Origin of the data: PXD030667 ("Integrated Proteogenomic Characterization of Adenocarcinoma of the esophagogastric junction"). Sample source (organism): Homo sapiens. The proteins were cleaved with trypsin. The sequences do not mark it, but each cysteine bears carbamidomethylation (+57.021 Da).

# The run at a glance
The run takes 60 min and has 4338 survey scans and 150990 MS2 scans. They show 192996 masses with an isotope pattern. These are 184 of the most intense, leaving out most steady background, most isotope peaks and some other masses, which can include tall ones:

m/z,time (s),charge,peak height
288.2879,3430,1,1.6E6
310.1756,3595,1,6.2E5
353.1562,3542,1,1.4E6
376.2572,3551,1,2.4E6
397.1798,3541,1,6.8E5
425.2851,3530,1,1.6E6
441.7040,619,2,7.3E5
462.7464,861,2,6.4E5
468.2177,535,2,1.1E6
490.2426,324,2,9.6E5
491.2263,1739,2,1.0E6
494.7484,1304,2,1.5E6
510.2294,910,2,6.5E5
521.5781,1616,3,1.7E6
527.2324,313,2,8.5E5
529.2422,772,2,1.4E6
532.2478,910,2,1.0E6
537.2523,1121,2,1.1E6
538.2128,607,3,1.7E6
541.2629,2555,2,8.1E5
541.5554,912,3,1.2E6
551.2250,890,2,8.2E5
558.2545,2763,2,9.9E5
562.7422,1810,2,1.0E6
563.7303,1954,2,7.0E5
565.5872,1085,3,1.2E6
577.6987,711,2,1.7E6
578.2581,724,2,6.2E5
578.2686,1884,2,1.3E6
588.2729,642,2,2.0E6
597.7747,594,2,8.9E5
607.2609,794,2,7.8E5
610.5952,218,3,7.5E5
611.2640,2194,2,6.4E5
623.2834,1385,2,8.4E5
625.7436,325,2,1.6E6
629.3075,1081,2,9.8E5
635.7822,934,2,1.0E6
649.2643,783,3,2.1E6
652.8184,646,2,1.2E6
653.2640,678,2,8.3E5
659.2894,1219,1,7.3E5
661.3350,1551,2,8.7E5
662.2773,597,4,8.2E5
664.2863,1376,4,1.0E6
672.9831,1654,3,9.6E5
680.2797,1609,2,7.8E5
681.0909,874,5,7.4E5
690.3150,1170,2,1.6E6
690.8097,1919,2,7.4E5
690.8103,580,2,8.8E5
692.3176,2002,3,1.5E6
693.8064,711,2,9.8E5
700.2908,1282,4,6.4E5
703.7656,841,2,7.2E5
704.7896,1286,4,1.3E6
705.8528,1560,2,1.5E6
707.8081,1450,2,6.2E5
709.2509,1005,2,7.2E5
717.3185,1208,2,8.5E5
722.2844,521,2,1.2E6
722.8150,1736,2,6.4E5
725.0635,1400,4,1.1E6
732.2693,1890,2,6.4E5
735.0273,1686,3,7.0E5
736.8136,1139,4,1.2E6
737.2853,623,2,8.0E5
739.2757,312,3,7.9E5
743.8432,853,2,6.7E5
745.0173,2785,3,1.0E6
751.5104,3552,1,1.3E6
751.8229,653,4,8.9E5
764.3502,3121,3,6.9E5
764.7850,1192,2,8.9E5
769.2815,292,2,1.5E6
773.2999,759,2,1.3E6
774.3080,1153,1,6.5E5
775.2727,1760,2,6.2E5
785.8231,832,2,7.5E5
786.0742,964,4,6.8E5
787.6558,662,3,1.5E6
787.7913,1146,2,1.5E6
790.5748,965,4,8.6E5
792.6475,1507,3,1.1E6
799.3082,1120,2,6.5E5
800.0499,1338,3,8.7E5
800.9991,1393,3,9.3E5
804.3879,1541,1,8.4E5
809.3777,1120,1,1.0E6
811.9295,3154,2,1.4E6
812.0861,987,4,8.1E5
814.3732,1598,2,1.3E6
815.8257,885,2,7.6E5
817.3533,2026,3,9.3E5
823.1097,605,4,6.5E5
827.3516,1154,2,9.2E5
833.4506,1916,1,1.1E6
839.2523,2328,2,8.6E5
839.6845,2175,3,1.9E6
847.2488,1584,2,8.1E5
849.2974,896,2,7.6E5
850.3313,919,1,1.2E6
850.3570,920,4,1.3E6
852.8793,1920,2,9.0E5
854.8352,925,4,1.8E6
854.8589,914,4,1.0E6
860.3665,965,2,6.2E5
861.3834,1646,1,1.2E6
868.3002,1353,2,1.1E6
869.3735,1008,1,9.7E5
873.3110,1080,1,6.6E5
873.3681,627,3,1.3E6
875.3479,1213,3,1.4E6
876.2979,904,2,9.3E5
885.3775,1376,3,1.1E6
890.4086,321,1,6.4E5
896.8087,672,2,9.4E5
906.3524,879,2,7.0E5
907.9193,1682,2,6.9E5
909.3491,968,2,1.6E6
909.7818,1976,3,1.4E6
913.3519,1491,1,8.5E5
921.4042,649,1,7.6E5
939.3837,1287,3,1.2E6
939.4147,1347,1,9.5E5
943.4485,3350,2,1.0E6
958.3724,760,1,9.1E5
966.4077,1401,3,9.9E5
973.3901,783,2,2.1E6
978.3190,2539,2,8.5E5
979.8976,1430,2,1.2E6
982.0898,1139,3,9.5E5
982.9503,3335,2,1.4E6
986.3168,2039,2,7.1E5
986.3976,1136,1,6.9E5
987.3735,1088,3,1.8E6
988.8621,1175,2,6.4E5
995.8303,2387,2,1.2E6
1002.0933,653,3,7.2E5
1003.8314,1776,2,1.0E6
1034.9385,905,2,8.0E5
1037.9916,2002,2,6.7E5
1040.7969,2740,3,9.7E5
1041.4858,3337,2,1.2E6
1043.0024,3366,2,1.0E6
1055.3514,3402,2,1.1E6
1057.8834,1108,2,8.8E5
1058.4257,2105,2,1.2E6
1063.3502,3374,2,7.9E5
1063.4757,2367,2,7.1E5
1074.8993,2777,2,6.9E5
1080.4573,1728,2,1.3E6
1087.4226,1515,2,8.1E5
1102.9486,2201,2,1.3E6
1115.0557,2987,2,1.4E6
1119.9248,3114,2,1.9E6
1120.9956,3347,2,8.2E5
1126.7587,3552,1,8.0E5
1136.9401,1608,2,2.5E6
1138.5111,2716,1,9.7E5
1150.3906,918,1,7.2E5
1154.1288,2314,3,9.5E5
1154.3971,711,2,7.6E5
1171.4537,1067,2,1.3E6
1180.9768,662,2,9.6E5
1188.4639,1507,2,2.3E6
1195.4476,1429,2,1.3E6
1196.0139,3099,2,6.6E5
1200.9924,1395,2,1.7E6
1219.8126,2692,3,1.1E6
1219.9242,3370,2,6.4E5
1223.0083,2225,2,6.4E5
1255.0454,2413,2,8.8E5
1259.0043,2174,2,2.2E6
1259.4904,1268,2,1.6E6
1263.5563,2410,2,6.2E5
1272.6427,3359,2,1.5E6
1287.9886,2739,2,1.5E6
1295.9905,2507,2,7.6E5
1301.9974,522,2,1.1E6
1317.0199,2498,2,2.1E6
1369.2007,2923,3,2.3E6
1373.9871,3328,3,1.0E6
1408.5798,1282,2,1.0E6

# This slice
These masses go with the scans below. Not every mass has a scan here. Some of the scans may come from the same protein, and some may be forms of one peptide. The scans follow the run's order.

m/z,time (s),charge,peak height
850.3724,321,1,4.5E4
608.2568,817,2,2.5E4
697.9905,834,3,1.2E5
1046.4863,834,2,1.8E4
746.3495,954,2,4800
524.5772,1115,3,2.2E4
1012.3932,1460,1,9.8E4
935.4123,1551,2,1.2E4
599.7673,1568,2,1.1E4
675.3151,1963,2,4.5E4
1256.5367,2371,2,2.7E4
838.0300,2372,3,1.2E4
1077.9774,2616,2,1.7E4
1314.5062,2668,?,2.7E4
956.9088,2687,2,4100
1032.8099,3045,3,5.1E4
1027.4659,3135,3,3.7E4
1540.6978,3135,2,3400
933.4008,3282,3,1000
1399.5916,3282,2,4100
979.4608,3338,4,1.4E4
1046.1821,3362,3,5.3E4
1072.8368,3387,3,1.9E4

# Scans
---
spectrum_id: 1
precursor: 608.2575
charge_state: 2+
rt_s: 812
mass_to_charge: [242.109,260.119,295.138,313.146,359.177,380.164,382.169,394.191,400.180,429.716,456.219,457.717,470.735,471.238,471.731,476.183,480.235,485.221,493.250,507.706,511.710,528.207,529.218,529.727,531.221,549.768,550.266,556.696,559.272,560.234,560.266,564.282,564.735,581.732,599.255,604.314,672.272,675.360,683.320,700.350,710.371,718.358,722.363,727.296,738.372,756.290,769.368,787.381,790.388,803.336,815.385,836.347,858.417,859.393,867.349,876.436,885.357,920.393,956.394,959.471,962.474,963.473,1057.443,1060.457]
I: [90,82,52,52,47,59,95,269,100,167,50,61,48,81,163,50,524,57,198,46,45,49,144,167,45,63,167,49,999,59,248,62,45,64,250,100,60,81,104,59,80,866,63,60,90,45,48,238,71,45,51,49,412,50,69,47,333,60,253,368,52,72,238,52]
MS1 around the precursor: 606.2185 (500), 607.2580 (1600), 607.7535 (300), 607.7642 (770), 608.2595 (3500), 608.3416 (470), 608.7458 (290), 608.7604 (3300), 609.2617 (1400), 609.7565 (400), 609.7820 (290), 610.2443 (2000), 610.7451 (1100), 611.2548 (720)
Best hit: SATAS[+79.9663]PQLSHH
Assignment confidence: 0.99
Could also be: none in contention
Interpreted peaks: 380.164 [y3] | 493.250 [y4] | 718.358 [y6] | 885.357 [y7] | 956.394 [y8] | 1057.443 [y9] | 529.218 [y9^2+] | 564.735 [y10^2+] | 260.119 [b3] | 836.347 [b8] | 1060.457 [b10] | 700.350 [y6-H2O] | 787.381 [y7-H3PO4] | 867.349 [y7-H2O] | 394.191 [y7-H3PO4^2+] | 858.417 [y8-H3PO4] | 429.716 [y8-H3PO4^2+] | 959.471 [y9-H3PO4] | 480.235 [y9-H3PO4^2+] | 242.109 [b3-H2O] | 313.146 [b4-H2O] | 400.180 [b5-H3PO4] | 738.372 [b8-H3PO4] | 962.474 [b10-H3PO4] | 559.272 [precursor-H3PO4^2+] | 599.255 [precursor-H2O^2+]

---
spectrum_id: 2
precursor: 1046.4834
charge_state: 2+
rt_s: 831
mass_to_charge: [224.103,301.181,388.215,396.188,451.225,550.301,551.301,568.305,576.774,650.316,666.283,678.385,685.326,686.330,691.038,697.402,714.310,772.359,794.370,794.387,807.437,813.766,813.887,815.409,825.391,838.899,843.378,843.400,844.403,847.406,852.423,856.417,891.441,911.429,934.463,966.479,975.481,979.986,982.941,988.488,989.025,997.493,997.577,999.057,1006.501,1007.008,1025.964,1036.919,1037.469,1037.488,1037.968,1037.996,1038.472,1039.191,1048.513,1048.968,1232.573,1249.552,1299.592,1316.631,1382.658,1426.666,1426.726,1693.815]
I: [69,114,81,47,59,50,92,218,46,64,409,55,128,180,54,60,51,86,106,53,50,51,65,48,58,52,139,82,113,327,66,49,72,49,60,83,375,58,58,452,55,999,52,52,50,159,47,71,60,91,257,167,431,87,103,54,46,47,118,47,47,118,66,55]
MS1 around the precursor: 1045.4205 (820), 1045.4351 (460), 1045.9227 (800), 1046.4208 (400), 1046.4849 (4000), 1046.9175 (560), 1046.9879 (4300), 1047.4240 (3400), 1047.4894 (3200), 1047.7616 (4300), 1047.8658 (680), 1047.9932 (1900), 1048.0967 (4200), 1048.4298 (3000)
Best hit: RVGEQDSAPTQEKPTS[+79.9663]PGK
Assignment confidence: 0.80
Could also be: RVGEQDSAPTQEKPT[+79.9663]SPGK (0.10)
Same sequence; the site is what is uncertain.
Interpreted peaks (top candidate): 301.181 [y3] | 666.283 [y6] | 794.387 [y7] | 576.774 [y10^2+] | 685.326 [b6] | 772.359 [b7] | 843.400 [b8] | 1426.666 [b13] | 568.305 [y6-H3PO4] | 1232.573 [y11-NH3] | 825.391 [b8-H2O] | 1693.815 [b16-H3PO4] | 847.406 [b16-H3PO4^2+] | 997.493 [precursor-H3PO4^2+] | 1037.488 [precursor-H2O^2+] | 1037.968 [precursor-NH3^2+] | 1037.996 [precursor-H2O^2+ M+1] | 1038.472 [precursor-NH3^2+ M+1]

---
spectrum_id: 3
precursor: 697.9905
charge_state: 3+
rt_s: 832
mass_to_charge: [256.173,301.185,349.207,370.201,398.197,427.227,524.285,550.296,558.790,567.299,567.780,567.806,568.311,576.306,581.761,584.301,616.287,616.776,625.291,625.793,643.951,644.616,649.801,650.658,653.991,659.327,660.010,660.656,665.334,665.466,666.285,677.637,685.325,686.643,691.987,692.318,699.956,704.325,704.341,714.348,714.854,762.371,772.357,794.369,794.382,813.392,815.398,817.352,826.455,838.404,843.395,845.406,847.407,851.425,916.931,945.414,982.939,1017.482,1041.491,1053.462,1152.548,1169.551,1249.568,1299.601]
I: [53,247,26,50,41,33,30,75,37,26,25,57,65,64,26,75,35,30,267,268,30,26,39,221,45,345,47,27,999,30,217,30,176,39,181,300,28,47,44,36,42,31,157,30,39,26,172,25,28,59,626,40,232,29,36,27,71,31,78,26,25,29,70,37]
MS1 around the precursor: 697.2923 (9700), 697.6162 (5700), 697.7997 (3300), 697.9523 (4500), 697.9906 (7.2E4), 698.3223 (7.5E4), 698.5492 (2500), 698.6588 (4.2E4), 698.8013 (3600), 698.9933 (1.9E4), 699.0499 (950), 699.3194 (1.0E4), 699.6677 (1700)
Best hit: RVGEQDSAPTQEKPTS[+79.9663]PGK
Assignment confidence: 0.98
Could also be: none in contention
Interpreted peaks: 301.185 [y3] | 666.285 [y6] | 794.382 [y7] | 1152.548 [y10] | 1249.568 [y11] | 625.291 [y11^2+] | 704.325 [y13^2+] | 256.173 [b2] | 685.325 [b6] | 772.357 [b7] | 843.395 [b8] | 1041.491 [b10] | 1169.551 [b11] | 649.801 [b12^2+] | 762.371 [b14^2+] | 568.311 [y6-H3PO4] | 576.306 [y11-H3PO4^2+] | 616.287 [y11-H2O^2+] | 616.776 [y11-NH3^2+] | 817.352 [y15-NH3^2+] | 847.407 [b16-H3PO4^2+] | 815.398 [a8] | 665.334 [precursor-H3PO4^3+] | 691.987 [precursor-H2O^3+] | 692.318 [precursor-NH3^3+] | 584.301 [PTQEK internal] | 625.793 [y11^2+ M+1]

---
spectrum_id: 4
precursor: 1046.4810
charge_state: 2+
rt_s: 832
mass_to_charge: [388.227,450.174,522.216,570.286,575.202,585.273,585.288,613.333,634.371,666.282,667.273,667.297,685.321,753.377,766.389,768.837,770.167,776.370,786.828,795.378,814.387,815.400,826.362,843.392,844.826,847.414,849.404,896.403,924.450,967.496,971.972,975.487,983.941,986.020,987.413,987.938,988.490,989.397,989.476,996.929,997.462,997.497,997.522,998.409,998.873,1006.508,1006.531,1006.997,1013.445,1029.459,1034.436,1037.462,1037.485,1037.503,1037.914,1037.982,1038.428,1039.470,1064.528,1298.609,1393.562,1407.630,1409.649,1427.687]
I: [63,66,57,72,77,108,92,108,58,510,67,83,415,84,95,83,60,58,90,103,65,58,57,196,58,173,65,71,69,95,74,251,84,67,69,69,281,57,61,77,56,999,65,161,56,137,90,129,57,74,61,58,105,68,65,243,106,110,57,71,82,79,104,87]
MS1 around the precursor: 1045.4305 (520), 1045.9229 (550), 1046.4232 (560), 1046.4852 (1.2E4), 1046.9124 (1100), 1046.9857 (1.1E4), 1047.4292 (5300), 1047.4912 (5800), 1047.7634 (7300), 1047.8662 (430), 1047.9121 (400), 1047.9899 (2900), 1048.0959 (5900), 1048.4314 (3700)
Same neutral mass as scan 3, at another charge and at about the same time. Shared peaks include that scan's b6, b8 and y6.
Best hit: RVGEQDSAPTQEKPTS[+79.9663]PGK
Assignment confidence: 0.90
Could also be: none in contention
Interpreted peaks: 666.282 [y6] | 1407.630 [y13] | 685.321 [b6] | 843.392 [b8] | 585.288 [b11^2+] | 1298.609 [b12] | 896.403 [b16^2+] | 450.174 [y4-H2O] | 776.370 [y7-H2O] | 1034.436 [y9-NH3] | 826.362 [b8-NH3] | 1409.649 [b13-NH3] | 753.377 [b14-H2O^2+] | 847.414 [b16-H3PO4^2+] | 924.450 [b18-H3PO4^2+] | 815.400 [a8] | 997.497 [precursor-H3PO4^2+] | 1037.485 [precursor-H2O^2+] | 1037.982 [precursor-NH3^2+]

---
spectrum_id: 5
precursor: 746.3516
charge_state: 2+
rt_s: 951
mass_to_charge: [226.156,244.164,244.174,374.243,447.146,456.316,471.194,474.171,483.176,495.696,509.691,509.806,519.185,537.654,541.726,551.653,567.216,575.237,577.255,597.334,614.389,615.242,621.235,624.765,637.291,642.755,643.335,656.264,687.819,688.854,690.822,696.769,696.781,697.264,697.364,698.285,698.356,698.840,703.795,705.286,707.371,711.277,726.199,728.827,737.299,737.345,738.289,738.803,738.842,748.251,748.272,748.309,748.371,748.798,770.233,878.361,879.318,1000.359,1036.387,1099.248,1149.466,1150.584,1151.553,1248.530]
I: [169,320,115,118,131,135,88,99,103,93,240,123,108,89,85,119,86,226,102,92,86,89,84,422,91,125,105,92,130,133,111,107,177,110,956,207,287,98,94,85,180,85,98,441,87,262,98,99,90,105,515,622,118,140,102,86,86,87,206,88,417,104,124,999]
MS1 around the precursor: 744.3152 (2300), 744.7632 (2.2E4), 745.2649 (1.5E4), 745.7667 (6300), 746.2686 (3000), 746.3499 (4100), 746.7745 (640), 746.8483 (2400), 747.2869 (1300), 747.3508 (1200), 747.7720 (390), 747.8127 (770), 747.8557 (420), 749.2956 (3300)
Best hit: HRNS[+79.9663]SSESAIVPK
Assignment confidence: 0.35
Could also be: HRNSS[+79.9663]SESAIVPK (0.30); HRNSSS[+79.9663]ESAIVPK (0.25)
Same sequence; the site is what is uncertain.
Interpreted peaks (top candidate): 244.164 [y2] | 456.316 [y4] | 614.389 [y6] | 483.176 [b8^2+] | 1036.387 [b9] | 1149.466 [b10] | 575.237 [b10^2+] | 1248.530 [b11] | 624.765 [b11^2+] | 226.156 [y2-H2O] | 474.171 [b8-H2O^2+] | 509.691 [b9-H2O^2+] | 697.364 [precursor-H3PO4^2+] | 737.345 [precursor-H2O^2+]

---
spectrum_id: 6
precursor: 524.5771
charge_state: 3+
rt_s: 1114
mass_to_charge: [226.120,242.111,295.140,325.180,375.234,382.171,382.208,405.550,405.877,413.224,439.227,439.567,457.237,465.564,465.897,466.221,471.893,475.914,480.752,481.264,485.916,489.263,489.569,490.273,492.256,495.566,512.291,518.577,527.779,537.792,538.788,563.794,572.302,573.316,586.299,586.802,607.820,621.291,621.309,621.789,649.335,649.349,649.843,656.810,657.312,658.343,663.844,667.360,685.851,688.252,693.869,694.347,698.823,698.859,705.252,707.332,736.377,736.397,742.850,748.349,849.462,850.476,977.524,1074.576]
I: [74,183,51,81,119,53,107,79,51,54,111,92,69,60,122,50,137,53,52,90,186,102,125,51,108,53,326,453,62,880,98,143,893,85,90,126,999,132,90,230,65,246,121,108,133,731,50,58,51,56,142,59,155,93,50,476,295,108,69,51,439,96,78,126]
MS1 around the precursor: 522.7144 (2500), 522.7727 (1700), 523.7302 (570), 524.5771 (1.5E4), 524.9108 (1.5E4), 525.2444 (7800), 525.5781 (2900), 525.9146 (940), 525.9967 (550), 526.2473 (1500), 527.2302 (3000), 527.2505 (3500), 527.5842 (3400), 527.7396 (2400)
Against scan 1, the neutral mass is about 356.21 Da heavier. Moved by the same mass, divided by the ion's charge: that scan's y3 to 736.377 (y6 here), y4 to 849.462 (y7 here), y6 to 1074.576 (y9 here), y9^2+ to 707.332 (y12^2+ here), y10^2+ to 742.850 (y13^2+ here).
Best hit: SATAS[+79.9663]PQLSHHSLR
Assignment confidence: 0.99
Could also be: none in contention
Interpreted peaks: 375.234 [y3] | 512.291 [y4] | 649.349 [y5] | 325.180 [y5^2+] | 736.377 [y6] | 849.462 [y7] | 977.524 [y8] | 489.263 [y8^2+] | 1074.576 [y9] | 537.792 [y9^2+] | 621.291 [y10^2+] | 656.810 [y11^2+] | 707.332 [y12^2+] | 471.893 [y12^3+] | 742.850 [y13^2+] | 495.566 [y13^3+] | 480.752 [y8-NH3^2+] | 572.302 [y10-H3PO4^2+] | 607.820 [y11-H3PO4^2+] | 658.343 [y12-H3PO4^2+] | 698.823 [y12-NH3^2+] | 693.869 [y13-H3PO4^2+] | 242.111 [b3-H2O] | 705.252 [b7-H2O] | 518.577 [precursor-H2O^3+] | 657.312 [y11^2+ M+1]

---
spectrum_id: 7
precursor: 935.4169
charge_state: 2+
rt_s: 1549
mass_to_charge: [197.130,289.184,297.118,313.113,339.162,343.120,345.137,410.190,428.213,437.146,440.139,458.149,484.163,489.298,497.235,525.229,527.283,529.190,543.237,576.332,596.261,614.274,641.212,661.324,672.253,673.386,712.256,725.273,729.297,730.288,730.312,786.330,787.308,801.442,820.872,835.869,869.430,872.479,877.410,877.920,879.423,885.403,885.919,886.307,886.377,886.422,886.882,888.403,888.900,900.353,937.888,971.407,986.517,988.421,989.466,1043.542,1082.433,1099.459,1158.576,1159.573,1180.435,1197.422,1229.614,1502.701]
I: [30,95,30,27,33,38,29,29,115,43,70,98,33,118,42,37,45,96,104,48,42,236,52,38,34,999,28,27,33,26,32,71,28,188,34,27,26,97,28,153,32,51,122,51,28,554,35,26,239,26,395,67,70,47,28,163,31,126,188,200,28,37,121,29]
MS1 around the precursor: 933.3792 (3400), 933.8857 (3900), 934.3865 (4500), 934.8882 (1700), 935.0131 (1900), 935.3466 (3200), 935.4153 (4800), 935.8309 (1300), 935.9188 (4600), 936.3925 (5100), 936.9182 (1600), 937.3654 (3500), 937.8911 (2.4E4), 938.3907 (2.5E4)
Best hit: LS[+79.9663]SSADAN[+0.9840]GNAQPSSLAAK
Assignment confidence: 0.90
Could also be: none in contention
Interpreted peaks: 289.184 [y3] | 489.298 [y5] | 576.332 [y6] | 673.386 [y7] | 801.442 [y8] | 872.479 [y9] | 986.517 [y10] | 1043.542 [y11] | 1158.576 [y12] | 1229.614 [y13] | 1502.701 [y16] | 641.212 [b6] | 712.256 [b7] | 1197.422 [b12] | 437.146 [b4-H2O] | 428.213 [b5-H3PO4] | 543.237 [b6-H3PO4] | 614.274 [b7-H3PO4] | 729.297 [b8-H3PO4] | 786.330 [b9-H3PO4] | 900.353 [b10-H3PO4] | 971.407 [b11-H3PO4] | 1099.459 [b12-H3PO4] | 1180.435 [b12-NH3] | 886.422 [precursor-H3PO4^2+] | 345.137 [SADA internal] | 527.283 [PSSLAA internal] | 1159.573 [y12 M+1]

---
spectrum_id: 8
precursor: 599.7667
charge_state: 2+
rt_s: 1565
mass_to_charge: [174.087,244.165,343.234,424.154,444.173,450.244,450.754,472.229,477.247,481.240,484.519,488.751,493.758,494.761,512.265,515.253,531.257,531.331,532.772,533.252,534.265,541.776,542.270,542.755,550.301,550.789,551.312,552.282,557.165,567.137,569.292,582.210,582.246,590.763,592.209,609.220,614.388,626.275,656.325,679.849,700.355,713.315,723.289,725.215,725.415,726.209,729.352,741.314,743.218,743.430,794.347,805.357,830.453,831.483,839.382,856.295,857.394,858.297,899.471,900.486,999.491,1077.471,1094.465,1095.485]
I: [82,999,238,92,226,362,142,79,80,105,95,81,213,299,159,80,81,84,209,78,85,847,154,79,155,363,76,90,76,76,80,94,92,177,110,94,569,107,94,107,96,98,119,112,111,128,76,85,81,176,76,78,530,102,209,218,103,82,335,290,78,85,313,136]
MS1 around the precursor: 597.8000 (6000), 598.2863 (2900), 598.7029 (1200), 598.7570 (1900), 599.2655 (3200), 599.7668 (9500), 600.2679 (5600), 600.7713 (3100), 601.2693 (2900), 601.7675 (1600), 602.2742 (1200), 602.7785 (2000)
Best hit: NSS[+79.9663]SESAIVPK
Assignment confidence: 0.80
Could also be: NS[+79.9663]SSESAIVPK (0.15)
Same sequence; the site is what is uncertain.
Interpreted peaks (top candidate): 244.165 [y2] | 343.234 [y3] | 614.388 [y6] | 743.430 [y7] | 830.453 [y8] | 542.755 [y10^2+] | 743.218 [b7] | 856.295 [b8] | 725.415 [y7-H2O] | 899.471 [y9-H3PO4] | 450.244 [y9-H3PO4^2+] | 493.758 [y10-H3PO4^2+] | 567.137 [b5-H2O] | 725.215 [b7-H2O] | 726.209 [b7-NH3] | 857.394 [b9-H3PO4] | 174.087 [a2] | 550.789 [precursor-H3PO4^2+] | 590.763 [precursor-H2O^2+]

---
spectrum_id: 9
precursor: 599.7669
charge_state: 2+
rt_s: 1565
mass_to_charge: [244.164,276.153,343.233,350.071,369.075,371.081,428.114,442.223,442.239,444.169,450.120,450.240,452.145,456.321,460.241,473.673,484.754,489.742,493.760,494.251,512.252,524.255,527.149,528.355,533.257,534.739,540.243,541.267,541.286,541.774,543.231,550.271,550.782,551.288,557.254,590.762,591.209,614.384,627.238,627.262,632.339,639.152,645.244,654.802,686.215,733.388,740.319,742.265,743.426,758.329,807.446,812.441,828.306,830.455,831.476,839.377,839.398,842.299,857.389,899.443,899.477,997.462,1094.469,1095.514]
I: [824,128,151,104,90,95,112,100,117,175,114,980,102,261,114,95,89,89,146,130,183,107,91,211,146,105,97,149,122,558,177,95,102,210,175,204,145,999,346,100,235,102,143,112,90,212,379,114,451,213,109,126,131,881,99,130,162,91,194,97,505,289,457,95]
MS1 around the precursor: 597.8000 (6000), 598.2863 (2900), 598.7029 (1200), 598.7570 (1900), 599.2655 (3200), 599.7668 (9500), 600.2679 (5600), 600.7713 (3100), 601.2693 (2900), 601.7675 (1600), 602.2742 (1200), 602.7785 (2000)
Best hit: NSS[+79.9663]SESAIVPK
Assignment confidence: 0.85
Could also be: NS[+79.9663]SSESAIVPK (0.05)
Same sequence; the site is what is uncertain.
Interpreted peaks (top candidate): 244.164 [y2] | 343.233 [y3] | 456.321 [y4] | 614.384 [y6] | 743.426 [y7] | 830.455 [y8] | 997.462 [y9] | 369.075 [b3] | 812.441 [y8-H2O] | 899.477 [y9-H3PO4] | 450.240 [y9-H3PO4^2+] | 493.760 [y10-H3PO4^2+] | 645.244 [b7-H3PO4] | 758.329 [b8-H3PO4] | 857.389 [b9-H3PO4] | 550.782 [precursor-H3PO4^2+] | 590.762 [precursor-H2O^2+]

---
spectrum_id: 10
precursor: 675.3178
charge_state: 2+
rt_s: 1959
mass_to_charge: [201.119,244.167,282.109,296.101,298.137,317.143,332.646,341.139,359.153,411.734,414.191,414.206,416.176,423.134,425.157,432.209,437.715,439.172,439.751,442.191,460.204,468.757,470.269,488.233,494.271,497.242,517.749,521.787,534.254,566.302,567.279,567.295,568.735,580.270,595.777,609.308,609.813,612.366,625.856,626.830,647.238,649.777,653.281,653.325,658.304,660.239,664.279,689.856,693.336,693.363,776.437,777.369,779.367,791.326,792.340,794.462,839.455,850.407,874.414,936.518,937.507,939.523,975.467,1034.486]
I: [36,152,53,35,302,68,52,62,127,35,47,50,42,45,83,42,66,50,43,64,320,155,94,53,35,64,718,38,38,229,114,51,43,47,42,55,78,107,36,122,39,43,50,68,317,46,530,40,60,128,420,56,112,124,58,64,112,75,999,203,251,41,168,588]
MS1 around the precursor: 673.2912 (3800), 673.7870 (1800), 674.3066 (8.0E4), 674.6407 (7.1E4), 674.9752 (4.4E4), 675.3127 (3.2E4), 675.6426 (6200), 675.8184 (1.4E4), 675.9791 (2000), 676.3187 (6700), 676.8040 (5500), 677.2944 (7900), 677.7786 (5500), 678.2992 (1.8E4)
Best hit: ESVPSAS[+79.9663]PTGIPK
Assignment confidence: 0.95
Could also be: none in contention
Interpreted peaks: 244.167 [y2] | 612.366 [y6] | 779.367 [y7] | 850.407 [y8] | 1034.486 [y10] | 517.749 [y10^2+] | 567.279 [y11^2+] | 839.455 [y9-H3PO4] | 936.518 [y10-H3PO4] | 468.757 [y10-H3PO4^2+] | 298.137 [b3-H2O]

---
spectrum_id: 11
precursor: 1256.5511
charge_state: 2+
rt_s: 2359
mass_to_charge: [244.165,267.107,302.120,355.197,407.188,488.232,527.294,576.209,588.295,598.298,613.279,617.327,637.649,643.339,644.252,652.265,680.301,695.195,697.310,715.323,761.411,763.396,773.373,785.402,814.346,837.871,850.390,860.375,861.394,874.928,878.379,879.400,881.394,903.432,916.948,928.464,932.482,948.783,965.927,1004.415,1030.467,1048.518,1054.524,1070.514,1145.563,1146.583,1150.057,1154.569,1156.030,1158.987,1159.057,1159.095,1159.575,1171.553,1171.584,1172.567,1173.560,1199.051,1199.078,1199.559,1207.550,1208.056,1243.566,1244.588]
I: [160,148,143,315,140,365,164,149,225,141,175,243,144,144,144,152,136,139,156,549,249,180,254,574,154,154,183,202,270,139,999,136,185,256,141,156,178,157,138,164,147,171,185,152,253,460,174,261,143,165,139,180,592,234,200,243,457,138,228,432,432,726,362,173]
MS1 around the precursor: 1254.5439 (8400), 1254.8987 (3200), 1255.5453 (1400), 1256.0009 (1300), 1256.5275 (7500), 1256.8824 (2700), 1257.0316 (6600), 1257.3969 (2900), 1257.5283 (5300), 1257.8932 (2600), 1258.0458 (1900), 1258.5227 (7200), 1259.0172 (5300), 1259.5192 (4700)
Best hit: EVQDKDYPLT[+79.9663]PPPS[+79.9663]PTVDEPK
Assignment confidence: 0.90
Could also be: none in contention
Interpreted peaks: 244.165 [y2] | 488.232 [y4] | 785.402 [y7] | 1243.566 [y11] | 715.323 [b6] | 878.379 [b7] | 355.197 [y3-H2O] | 1048.518 [y10-H3PO4] | 613.279 [y11-H2O^2+] | 850.390 [y15-H3PO4^2+] | 697.310 [b6-H2O] | 860.375 [b7-H2O] | 1070.514 [b9-H2O] | 1171.553 [b10-H3PO4] | 1004.415 [b17-NH3^2+] | 1207.550 [precursor-H3PO4^2+] | 407.188 [KDY internal] | 1208.056 [precursor-H3PO4^2+ M+1]

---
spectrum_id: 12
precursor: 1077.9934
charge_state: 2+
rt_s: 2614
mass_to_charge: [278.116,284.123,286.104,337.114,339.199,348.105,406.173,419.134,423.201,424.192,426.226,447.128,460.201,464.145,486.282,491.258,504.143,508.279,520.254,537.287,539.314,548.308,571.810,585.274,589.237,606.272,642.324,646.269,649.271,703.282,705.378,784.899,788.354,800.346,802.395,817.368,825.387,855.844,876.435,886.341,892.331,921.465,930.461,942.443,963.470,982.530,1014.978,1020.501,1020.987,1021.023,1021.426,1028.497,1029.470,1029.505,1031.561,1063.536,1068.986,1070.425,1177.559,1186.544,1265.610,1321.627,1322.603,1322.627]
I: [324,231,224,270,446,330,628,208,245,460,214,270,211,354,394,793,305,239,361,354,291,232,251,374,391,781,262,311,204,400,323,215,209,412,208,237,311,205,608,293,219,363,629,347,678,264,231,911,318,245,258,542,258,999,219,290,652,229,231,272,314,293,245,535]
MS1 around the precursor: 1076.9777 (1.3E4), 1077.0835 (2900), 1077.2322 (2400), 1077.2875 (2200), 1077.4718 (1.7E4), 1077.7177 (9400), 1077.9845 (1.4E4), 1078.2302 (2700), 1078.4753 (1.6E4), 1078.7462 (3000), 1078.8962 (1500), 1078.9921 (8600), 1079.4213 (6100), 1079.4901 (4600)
Best hit: QS[+79.9663]PAGISLGSDVSGNSAETGLK
Assignment confidence: 0.85
Could also be: something else (0.15)
Interpreted peaks: 705.378 [y7] | 876.435 [y9] | 963.470 [y10] | 1177.559 [y12] | 1321.627 [y14] | 930.461 [y20^2+] | 464.145 [b4] | 802.395 [y8-NH3] | 921.465 [y20-H2O^2+] | 447.128 [b4-NH3] | 423.201 [b5-H3PO4] | 504.143 [b5-NH3] | 703.282 [b7-H2O] | 1068.986 [precursor-H2O^2+] | 339.199 [PAGI internal] | 539.314 [PAGISL internal]

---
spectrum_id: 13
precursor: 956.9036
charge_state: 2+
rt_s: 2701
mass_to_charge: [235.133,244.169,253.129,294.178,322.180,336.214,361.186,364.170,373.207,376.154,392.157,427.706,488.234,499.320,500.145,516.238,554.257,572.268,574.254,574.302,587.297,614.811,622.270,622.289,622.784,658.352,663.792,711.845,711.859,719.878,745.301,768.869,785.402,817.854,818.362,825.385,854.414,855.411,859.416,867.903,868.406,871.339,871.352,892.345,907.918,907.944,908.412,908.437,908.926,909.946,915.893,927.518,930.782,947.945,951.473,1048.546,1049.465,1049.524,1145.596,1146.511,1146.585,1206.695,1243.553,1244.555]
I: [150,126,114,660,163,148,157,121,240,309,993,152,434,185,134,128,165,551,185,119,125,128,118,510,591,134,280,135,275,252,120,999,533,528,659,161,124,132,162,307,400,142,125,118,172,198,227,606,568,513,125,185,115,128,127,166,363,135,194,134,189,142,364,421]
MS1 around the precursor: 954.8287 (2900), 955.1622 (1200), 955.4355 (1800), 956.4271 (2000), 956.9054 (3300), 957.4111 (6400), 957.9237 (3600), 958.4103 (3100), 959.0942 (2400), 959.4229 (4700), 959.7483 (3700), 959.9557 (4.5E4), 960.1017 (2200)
Relative to scan 11, the neutral mass is about 599.29 Da lighter. The peaks in common include scan 11's y2, y4, y7 and y11.
Best hit: DYPLT[+79.9663]PPPS[+79.9663]PTVDEPK
Assignment confidence: 0.99
Could also be: none in contention
Interpreted peaks: 244.169 [y2] | 373.207 [y3] | 488.234 [y4] | 587.297 [y5] | 785.402 [y7] | 1049.465 [y9] | 1146.511 [y10] | 1243.553 [y11] | 622.289 [y11^2+] | 817.854 [y14^2+] | 376.154 [b3] | 854.414 [y8-H3PO4] | 951.473 [y9-H3PO4] | 1048.546 [y10-H3PO4] | 1145.596 [y11-H3PO4] | 663.792 [y12-H3PO4^2+] | 768.869 [y14-H3PO4^2+] | 572.268 [b5-H3PO4] | 907.918 [precursor-H3PO4^2+] | 392.157 [PLT[+79.9663] internal] | 818.362 [y14^2+ M+1] | 855.411 [y8-H3PO4 M+1] | 908.412 [precursor-H3PO4^2+ M+1] | 1244.555 [y11 M+1]

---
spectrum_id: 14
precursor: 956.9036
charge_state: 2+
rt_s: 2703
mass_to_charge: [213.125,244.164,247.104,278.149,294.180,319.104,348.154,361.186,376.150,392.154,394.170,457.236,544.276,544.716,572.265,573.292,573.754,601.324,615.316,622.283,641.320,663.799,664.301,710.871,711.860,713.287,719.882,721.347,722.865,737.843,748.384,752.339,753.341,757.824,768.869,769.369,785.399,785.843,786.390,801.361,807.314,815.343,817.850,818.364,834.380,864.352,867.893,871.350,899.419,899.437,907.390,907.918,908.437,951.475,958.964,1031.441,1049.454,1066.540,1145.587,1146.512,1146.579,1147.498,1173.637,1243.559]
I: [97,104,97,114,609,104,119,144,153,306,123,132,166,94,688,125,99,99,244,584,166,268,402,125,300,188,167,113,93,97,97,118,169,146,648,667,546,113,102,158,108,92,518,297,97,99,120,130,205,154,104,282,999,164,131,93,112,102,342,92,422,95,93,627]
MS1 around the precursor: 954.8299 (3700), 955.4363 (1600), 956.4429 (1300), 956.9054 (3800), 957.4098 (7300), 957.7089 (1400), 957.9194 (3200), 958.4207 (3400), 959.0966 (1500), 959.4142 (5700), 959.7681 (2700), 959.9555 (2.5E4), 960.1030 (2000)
Same precursor as scan 13 and at about the same time. Recurring here: that scan's b3, y2, y7, y9, y10, y11, y11^2+ and y14^2+.
Best hit: DYPLT[+79.9663]PPPS[+79.9663]PTVDEPK
Assignment confidence: 0.98
Could also be: none in contention
Interpreted peaks: 244.164 [y2] | 785.399 [y7] | 1049.454 [y9] | 1146.512 [y10] | 573.754 [y10^2+] | 1243.559 [y11] | 622.283 [y11^2+] | 817.850 [y14^2+] | 376.150 [b3] | 864.352 [b7] | 951.475 [y9-H3PO4] | 1031.441 [y9-H2O] | 1145.587 [y11-H3PO4] | 573.292 [y11-H3PO4^2+] | 663.799 [y12-H3PO4^2+] | 768.869 [y14-H3PO4^2+] | 572.265 [b5-H3PO4] | 348.154 [a3] | 907.918 [precursor-H3PO4^2+] | 664.301 [y12-H3PO4^2+ M+1] | 769.369 [y14-H3PO4^2+ M+1]

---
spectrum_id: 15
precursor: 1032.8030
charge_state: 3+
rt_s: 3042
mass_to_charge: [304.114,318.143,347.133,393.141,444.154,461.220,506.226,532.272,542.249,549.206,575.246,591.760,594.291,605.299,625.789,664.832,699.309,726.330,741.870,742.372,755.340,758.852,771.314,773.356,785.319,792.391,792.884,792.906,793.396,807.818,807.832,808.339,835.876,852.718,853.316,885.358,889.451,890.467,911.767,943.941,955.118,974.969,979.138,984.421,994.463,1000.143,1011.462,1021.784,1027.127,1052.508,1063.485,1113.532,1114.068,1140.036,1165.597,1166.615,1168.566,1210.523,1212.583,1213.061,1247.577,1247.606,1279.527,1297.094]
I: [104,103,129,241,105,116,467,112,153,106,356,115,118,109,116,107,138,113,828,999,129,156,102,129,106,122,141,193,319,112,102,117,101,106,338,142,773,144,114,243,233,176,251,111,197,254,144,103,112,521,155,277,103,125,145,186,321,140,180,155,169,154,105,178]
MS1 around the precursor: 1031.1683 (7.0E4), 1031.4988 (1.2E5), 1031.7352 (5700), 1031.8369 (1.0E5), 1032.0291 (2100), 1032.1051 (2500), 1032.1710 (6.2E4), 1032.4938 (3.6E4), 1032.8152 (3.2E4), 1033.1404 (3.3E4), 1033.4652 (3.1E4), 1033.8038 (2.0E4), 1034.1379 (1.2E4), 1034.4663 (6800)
Best hit: M[+15.9949]SSAIS[+79.9663]PTPEISSETPGYIYSSNFHAVK
Assignment confidence: 0.90
Could also be: none in contention
Interpreted peaks: 889.451 [y8] | 1052.508 [y9] | 1165.597 [y10] | 664.832 [y11^2+] | 741.870 [y13^2+] | 792.391 [y14^2+] | 943.941 [y17^2+] | 1113.532 [y20^2+] | 1212.583 [y22^2+] | 393.141 [b4] | 506.226 [b5] | 575.246 [b6-H3PO4] | 853.316 [b8-H2O] | 1279.527 [b12-H2O] | 1000.143 [precursor-H3PO4^3+] | 1011.462 [precursor-CH4SO^3+] | 1027.127 [precursor-NH3^3+] | 304.114 [SSE internal] | 318.143 [PGY internal] | 594.291 [PGYIY internal] | 742.372 [y13^2+ M+1]

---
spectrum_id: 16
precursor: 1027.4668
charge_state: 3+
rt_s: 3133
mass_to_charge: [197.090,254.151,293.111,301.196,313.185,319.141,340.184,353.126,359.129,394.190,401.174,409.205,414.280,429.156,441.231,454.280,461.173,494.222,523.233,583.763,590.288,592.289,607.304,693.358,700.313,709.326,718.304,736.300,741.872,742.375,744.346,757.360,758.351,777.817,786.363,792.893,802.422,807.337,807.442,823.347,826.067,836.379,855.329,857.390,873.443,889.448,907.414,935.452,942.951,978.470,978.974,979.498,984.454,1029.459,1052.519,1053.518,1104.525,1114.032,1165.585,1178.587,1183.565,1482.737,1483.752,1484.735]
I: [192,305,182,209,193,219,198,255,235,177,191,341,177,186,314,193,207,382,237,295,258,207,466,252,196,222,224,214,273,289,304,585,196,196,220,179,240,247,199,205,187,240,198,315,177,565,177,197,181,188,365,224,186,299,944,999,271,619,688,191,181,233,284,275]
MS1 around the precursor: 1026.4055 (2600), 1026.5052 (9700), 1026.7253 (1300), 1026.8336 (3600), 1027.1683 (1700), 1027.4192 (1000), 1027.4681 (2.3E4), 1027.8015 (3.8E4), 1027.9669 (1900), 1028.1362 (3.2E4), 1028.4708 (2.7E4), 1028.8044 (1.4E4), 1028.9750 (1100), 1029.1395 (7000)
Best hit: MSSAIS[+79.9663]PTPEISSETPGYIYSSNFHAVK
Assignment confidence: 0.40
Could also be: MSSAISPTPEISSET[+79.9663]PGYIYSSNFHAVK (0.15); MSS[+79.9663]AISPTPEISSETPGYIYSSNFHAVK (0.10); MS[+79.9663]SAISPTPEISSETPGYIYSSNFHAVK (0.05); something else (0.30)
Same sequence; the site is what is uncertain.
Interpreted peaks (top candidate): 454.280 [y4] | 802.422 [y7] | 889.448 [y8] | 1052.519 [y9] | 1165.585 [y10] | 693.358 [y12^2+] | 1482.737 [y13] | 741.872 [y13^2+] | 855.329 [b8] | 935.452 [y17-NH3^2+] | 1104.525 [y20-H2O^2+] | 757.360 [b8-H3PO4] | 1183.565 [b12-H3PO4] | 340.184 [PEI internal] | 441.231 [TPEI internal] | 742.375 [y13^2+ M+1] | 1053.518 [y9 M+1] | 1483.752 [y13 M+1]

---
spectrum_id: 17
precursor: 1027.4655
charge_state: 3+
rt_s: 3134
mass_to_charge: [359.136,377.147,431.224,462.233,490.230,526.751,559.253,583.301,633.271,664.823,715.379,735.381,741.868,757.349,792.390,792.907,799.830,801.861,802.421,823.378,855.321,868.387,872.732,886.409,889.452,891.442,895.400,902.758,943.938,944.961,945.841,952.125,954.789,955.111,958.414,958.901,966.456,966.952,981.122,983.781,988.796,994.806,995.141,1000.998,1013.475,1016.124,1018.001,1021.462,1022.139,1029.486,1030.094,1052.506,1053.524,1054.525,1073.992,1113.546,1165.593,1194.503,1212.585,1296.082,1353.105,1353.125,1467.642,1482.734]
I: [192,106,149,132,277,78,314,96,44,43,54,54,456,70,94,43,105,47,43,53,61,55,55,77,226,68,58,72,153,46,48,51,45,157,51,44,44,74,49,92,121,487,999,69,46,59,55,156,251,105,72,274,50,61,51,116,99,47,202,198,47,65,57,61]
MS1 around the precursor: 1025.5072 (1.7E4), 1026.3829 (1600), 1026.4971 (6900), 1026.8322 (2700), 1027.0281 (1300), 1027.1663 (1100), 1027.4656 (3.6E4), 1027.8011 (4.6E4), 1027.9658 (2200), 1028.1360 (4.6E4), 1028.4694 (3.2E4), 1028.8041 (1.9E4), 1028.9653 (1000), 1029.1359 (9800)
Relative to scan 15, this peptide measures about 16.01 Da lighter. Recurring here: scan 15's y9, y10, y11^2+, y13^2+, y14^2+, y17^2+, y20^2+ and y22^2+.
Best hit: MSSAIS[+79.9663]PTPEISSETPGYIYSSNFHAVK
Assignment confidence: 0.95
Could also be: none in contention
Interpreted peaks: 715.379 [y6] | 802.421 [y7] | 889.452 [y8] | 1052.506 [y9] | 526.751 [y9^2+] | 1165.593 [y10] | 583.301 [y10^2+] | 664.823 [y11^2+] | 1482.734 [y13] | 741.868 [y13^2+] | 792.390 [y14^2+] | 943.938 [y17^2+] | 1113.546 [y20^2+] | 1212.585 [y22^2+] | 1296.082 [y23^2+] | 983.781 [y27^3+] | 377.147 [b4] | 490.230 [b5] | 855.321 [b8] | 1194.503 [b11] | 1467.642 [b27^2+] | 359.136 [b4-H2O] | 559.253 [b6-H3PO4] | 757.349 [b8-H3PO4] | 462.233 [a5] | 994.806 [precursor-H3PO4^3+] | 1021.462 [precursor-H2O^3+] | 431.224 [PGYI internal] | 995.141 [precursor-H3PO4^3+ M+1]

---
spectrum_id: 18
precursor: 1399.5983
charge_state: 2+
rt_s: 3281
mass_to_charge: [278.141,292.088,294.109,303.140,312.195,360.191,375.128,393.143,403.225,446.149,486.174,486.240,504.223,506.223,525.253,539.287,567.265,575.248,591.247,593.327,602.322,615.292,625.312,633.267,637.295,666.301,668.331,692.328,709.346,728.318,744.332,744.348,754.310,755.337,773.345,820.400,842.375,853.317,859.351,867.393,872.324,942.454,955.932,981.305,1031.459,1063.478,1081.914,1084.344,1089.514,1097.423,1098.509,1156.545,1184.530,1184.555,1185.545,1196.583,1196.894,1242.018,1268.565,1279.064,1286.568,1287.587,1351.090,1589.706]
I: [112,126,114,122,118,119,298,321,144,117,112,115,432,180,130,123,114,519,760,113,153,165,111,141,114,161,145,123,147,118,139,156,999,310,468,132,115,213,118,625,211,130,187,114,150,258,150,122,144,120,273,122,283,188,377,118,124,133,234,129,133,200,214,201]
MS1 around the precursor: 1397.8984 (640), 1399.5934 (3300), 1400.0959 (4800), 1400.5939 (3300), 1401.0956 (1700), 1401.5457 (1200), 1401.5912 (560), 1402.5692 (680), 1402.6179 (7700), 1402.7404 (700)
Compared with scan 15, the neutral mass is about 298.21 Da lighter. Shared peaks include scan 15's b4 and b5. Shifted by that mass, divided by the ion's charge: that scan's y8 to 591.247 (y5 here), y9 to 754.310 (y6 here), y10 to 867.393 (y7 here), y22^2+ to 1063.478 (y19^2+ here).
Best hit: M[+15.9949]SSAIS[+79.9663]PTPEISSETPGYIYSSNFH
Assignment confidence: 0.85
Could also be: M[+15.9949]SSAISPTPEISSET[+79.9663]PGYIYSSNFH (0.10)
Same sequence; the site is what is uncertain.
Interpreted peaks (top candidate): 303.140 [y2] | 504.223 [y4] | 591.247 [y5] | 754.310 [y6] | 867.393 [y7] | 1184.530 [y10] | 1063.478 [y19^2+] | 393.143 [b4] | 506.223 [b5] | 1097.423 [b10] | 1268.565 [y11-NH3] | 842.375 [y15-H2O^2+] | 955.932 [y17-NH3^2+] | 375.128 [b4-H2O] | 575.248 [b6-H3PO4] | 773.345 [b8-H3PO4] | 853.317 [b8-H2O] | 1286.568 [b13-H3PO4] | 294.109 [a3] | 625.312 [PTPEIS internal]

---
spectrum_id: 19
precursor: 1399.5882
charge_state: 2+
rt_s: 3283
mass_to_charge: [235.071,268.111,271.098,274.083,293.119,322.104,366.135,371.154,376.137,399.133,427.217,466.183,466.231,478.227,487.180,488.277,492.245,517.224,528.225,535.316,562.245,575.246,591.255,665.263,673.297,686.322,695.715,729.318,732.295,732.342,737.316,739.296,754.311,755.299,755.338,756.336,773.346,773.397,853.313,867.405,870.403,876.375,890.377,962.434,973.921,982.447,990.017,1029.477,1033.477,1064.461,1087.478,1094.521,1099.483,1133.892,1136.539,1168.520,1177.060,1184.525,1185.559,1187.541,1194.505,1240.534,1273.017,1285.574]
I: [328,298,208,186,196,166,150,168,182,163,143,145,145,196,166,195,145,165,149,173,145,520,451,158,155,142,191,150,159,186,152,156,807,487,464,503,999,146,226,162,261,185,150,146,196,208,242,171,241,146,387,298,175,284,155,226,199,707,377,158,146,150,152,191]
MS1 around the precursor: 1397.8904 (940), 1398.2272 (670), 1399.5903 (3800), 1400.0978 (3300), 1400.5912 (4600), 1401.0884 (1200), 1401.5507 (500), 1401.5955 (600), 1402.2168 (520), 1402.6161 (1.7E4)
Same precursor as scan 18 and at about the same time. Recurring here: that scan's y5, y6, y7 and y10.
Best hit: M[+15.9949]SSAIS[+79.9663]PTPEISSETPGYIYSSNFH
Assignment confidence: 0.75
Could also be: something else (0.25)
Interpreted peaks: 591.255 [y5] | 754.311 [y6] | 867.405 [y7] | 1087.478 [y9] | 1184.525 [y10] | 1285.574 [y11] | 235.071 [b2] | 322.104 [b3] | 1194.505 [y21-H2O^2+] | 575.246 [b6-H3PO4] | 773.346 [b8-H3PO4] | 853.313 [b8-H2O] | 870.403 [b9-H3PO4] | 427.217 [PEIS internal]

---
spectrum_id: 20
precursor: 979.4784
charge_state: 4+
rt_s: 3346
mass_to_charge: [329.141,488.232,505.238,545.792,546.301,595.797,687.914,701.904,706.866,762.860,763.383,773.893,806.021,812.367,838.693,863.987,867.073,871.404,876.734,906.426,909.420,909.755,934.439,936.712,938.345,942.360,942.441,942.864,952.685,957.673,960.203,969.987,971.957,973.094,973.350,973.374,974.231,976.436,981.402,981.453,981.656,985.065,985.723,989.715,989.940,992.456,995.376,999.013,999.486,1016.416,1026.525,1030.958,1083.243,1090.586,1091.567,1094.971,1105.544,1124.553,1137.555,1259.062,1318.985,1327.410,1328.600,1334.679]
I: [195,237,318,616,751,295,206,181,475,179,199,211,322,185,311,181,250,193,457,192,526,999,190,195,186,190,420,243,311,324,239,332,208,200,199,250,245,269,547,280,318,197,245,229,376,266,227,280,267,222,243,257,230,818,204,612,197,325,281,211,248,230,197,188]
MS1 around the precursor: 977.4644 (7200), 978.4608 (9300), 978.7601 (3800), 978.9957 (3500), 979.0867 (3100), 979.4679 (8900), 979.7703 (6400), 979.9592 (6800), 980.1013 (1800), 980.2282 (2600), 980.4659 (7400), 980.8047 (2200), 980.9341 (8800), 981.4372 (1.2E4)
Best hit: S[+79.9663]VHPNLPSDKSQDATSSSAAQPEVIVVPLYLVNTDR
Assignment confidence: 0.30
Could also be: SVHPNLPS[+79.9663]DKSQDATSSSAAQPEVIVVPLYLVNTDR (0.10); SVHPNLPSDKS[+79.9663]QDATSSSAAQPEVIVVPLYLVNTDR (0.05); something else (0.55)
Same sequence; the site is what is uncertain.
Interpreted peaks (top candidate): 505.238 [y4] | 1090.586 [y9] | 545.792 [y9^2+] | 863.987 [y15^2+] | 1030.958 [b20^2+] | 1094.971 [b21^2+] | 838.693 [b24^3+] | 909.420 [b26^3+] | 942.441 [b27^3+] | 1137.555 [b32^3+] | 909.755 [b26^3+ M+1]

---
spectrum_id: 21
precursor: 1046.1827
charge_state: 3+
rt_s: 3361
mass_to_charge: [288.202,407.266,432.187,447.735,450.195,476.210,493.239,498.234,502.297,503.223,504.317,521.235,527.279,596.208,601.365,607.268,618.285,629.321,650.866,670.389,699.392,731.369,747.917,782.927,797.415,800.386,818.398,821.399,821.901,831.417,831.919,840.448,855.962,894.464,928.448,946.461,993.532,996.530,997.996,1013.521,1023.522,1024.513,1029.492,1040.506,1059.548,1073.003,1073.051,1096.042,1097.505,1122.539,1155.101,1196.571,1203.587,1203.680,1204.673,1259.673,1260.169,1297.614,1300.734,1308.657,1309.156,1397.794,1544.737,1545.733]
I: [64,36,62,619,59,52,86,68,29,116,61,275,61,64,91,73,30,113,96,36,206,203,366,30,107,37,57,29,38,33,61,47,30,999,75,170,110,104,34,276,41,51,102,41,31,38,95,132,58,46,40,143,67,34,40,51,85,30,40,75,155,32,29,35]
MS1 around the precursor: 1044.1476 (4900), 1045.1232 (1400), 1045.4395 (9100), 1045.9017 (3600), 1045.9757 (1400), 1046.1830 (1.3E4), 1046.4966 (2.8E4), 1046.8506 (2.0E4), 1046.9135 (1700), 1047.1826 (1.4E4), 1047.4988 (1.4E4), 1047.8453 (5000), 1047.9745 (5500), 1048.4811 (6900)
Best hit: ASGSFAPISQTPPSFS[+79.9663]PPPPLVPPAPEDLR
Assignment confidence: 0.98
Could also be: none in contention
Interpreted peaks: 288.202 [y2] | 629.321 [y5] | 797.415 [y7] | 894.464 [y8] | 447.735 [y8^2+] | 993.532 [y9] | 1203.680 [y11] | 1300.734 [y12] | 650.866 [y12^2+] | 699.392 [y13^2+] | 747.917 [y14^2+] | 831.417 [y15^2+] | 1096.042 [y20^2+] | 1203.587 [y22^2+] | 1308.657 [y24^2+] | 450.195 [b5] | 521.235 [b6] | 618.285 [b7] | 731.369 [b8] | 818.398 [b9] | 946.461 [b10] | 855.962 [y16-H3PO4^2+] | 996.530 [y19-H3PO4^2+] | 1259.673 [y24-H3PO4^2+] | 432.187 [b5-H2O] | 503.223 [b6-H2O] | 800.386 [b9-H2O] | 928.448 [b10-H2O] | 1029.492 [b11-H2O] | 1544.737 [b16-H3PO4] | 493.239 [a6] | 1013.521 [precursor-H3PO4^3+] | 1040.506 [precursor-NH3^3+] | 407.266 [PPLV internal] | 504.317 [PPPLV internal] | 527.279 [PISQT internal] | 596.208 [PPSFS[+79.9663] internal] | 601.365 [PPPPLV internal] | 607.268 [PPAPED internal] | 831.919 [y15^2+ M+1] | 1204.673 [y11 M+1] | 1260.169 [y24-H3PO4^2+ M+1] | 1309.156 [y24^2+ M+1] | 1545.733 [b16-H3PO4 M+1]

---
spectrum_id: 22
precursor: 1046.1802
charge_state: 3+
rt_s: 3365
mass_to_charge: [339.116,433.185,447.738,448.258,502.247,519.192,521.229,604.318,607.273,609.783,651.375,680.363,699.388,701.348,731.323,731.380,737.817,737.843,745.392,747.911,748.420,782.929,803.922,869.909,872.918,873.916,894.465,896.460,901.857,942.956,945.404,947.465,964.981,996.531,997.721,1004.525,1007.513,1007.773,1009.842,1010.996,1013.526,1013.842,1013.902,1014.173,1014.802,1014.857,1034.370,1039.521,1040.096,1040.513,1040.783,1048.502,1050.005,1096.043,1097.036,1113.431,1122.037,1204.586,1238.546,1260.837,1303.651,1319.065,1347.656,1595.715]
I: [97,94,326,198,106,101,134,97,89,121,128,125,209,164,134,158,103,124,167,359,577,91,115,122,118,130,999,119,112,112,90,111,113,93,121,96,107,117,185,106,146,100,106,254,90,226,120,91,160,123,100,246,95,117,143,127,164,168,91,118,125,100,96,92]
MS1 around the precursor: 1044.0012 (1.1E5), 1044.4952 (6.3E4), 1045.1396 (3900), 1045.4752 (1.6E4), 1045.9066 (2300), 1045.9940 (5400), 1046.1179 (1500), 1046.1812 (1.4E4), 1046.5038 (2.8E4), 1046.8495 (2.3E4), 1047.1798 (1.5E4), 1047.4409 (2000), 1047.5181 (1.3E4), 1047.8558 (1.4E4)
Best hit: ASGSFAPISQTPPSFS[+79.9663]PPPPLVPPAPEDLR
Assignment confidence: 0.35
Could also be: ASGSFAPISQTPPS[+79.9663]FSPPPPLVPPAPEDLR (0.15); ASGSFAPISQT[+79.9663]PPSFSPPPPLVPPAPEDLR (0.10); something else (0.40)
Same sequence; the site is what is uncertain.
Interpreted peaks (top candidate): 894.465 [y8] | 447.738 [y8^2+] | 699.388 [y13^2+] | 747.911 [y14^2+] | 1096.043 [y20^2+] | 521.229 [b6] | 731.380 [b8] | 996.531 [y19-H3PO4^2+] | 1013.526 [precursor-H3PO4^3+] | 1040.513 [precursor-NH3^3+] | 607.273 [PPAPED internal]

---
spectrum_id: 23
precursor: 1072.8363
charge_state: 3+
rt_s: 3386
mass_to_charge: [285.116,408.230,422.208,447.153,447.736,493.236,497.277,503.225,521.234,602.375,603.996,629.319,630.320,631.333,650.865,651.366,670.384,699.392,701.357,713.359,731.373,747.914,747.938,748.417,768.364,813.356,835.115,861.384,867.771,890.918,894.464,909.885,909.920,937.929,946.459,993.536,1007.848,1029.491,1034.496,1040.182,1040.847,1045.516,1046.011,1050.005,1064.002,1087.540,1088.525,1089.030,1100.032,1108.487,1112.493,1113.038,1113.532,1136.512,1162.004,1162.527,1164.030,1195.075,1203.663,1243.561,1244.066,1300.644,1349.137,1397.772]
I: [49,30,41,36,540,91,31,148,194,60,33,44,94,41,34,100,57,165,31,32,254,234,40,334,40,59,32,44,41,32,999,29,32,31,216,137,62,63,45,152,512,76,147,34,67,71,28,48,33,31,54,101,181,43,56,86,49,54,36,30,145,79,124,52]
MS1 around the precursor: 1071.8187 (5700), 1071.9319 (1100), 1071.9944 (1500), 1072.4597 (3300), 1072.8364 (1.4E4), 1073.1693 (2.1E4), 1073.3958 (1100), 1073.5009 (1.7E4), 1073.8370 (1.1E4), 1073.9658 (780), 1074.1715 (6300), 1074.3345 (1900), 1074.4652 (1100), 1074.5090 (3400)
Compared with scan 21, this peptide measures about 79.96 Da heavier. The peaks in common include scan 21's y5, y8, y8^2+, y9, y11, y12^2+, y13^2+ and y14^2+. Moved by the same mass, divided by the ion's charge: scan 21's y22^2+ to 1243.561.
Best hit: ASGSFAPISQT[+79.9663]PPSFS[+79.9663]PPPPLVPPAPEDLR
Assignment confidence: 0.70
Could also be: ASGSFAPISQT[+79.9663]PPS[+79.9663]FSPPPPLVPPAPEDLR (0.15); something else (0.15)
Same sequence; the site is what is uncertain.
Interpreted peaks (top candidate): 629.319 [y5] | 894.464 [y8] | 447.736 [y8^2+] | 993.536 [y9] | 497.277 [y9^2+] | 1203.663 [y11] | 650.865 [y12^2+] | 1397.772 [y13] | 699.392 [y13^2+] | 747.914 [y14^2+] | 1045.516 [y19^2+] | 1243.561 [y22^2+] | 521.234 [b6] | 731.373 [b8] | 946.459 [b10] | 285.116 [b4-H2O] | 503.225 [b6-H2O] | 713.359 [b8-H2O] | 1029.491 [b11-H3PO4] | 493.236 [a6] | 1040.182 [precursor-H3PO4^3+] | 748.417 [y14^2+ M+1] | 1046.011 [y19^2+ M+1]

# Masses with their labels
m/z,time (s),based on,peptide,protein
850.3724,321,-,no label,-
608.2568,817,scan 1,SATAS[+79.9663]PQLSHH,a variant or close relative of SORBS1
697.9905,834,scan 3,RVGEQDSAPTQEKPTS[+79.9663]PGK,SORBS1
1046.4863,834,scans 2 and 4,RVGEQDSAPTQEKPTS[+79.9663]PGK,SORBS1
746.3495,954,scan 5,HRNS[+79.9663]SSESAIVPK (site uncertain),VPS13D
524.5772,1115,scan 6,SATAS[+79.9663]PQLSHHSLR,a variant or close relative of SORBS1
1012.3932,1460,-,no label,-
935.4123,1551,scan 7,LS[+79.9663]SSADAN[+0.9840]GNAQPSSLAAK,SORBS1
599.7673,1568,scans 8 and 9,NSS[+79.9663]SESAIVPK (site uncertain),VPS13D
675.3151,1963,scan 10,ESVPSAS[+79.9663]PTGIPK,VPS13D
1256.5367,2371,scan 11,EVQDKDYPLT[+79.9663]PPPS[+79.9663]PTVDEPK,VPS13D
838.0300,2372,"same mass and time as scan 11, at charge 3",EVQDKDYPLT[+79.9663]PPPS[+79.9663]PTVDEPK,VPS13D
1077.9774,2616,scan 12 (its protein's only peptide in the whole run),QS[+79.9663]PAGISLGSDVSGNSAETGLK,AP4E1 (rests on one peptide)
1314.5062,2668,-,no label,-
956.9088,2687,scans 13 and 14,DYPLT[+79.9663]PPPS[+79.9663]PTVDEPK,VPS13D
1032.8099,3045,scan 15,M[+15.9949]SSAIS[+79.9663]PTPEISSETPGYIYSSNFHAVK,a variant or close relative of SORBS1
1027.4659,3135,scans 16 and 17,MSSAIS[+79.9663]PTPEISSETPGYIYSSNFHAVK,a variant or close relative of SORBS1
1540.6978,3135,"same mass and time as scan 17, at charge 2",MSSAIS[+79.9663]PTPEISSETPGYIYSSNFHAVK,a variant or close relative of SORBS1
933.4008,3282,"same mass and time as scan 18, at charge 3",M[+15.9949]SSAIS[+79.9663]PTPEISSETPGYIYSSNFH (site uncertain),a variant or close relative of SORBS1
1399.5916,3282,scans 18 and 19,M[+15.9949]SSAIS[+79.9663]PTPEISSETPGYIYSSNFH (site uncertain),a variant or close relative of SORBS1
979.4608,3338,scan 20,S[+79.9663]VHPNLPSDKSQDATSSSAAQPEVIVVPLYLVNTDR (only a guess),"SORBS1, if the peptide is right"
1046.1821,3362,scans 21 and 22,ASGSFAPISQTPPSFS[+79.9663]PPPPLVPPAPEDLR,SORBS1
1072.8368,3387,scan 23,ASGSFAPISQT[+79.9663]PPSFS[+79.9663]PPPPLVPPAPEDLR (site uncertain),SORBS1

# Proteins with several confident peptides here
- Scans 1, 2, 3, 4, 6, 7, 15, 17, 18, 21 and 23: 7 peptides of Sorbin and SH3 domain-containing protein 1 (SORBS1, Q9BX66) or of its close relatives. Scans 16, 19, 20 and 22 may belong here too.
- Scans 5, 8, 9, 10, 11, 13 and 14: 5 peptides of Intermembrane lipid transfer protein VPS13D (VPS13D, Q5THJ4). These scans cover residues 1752-1772, 2073-2085 and 2431-2443 of its 4388 residues.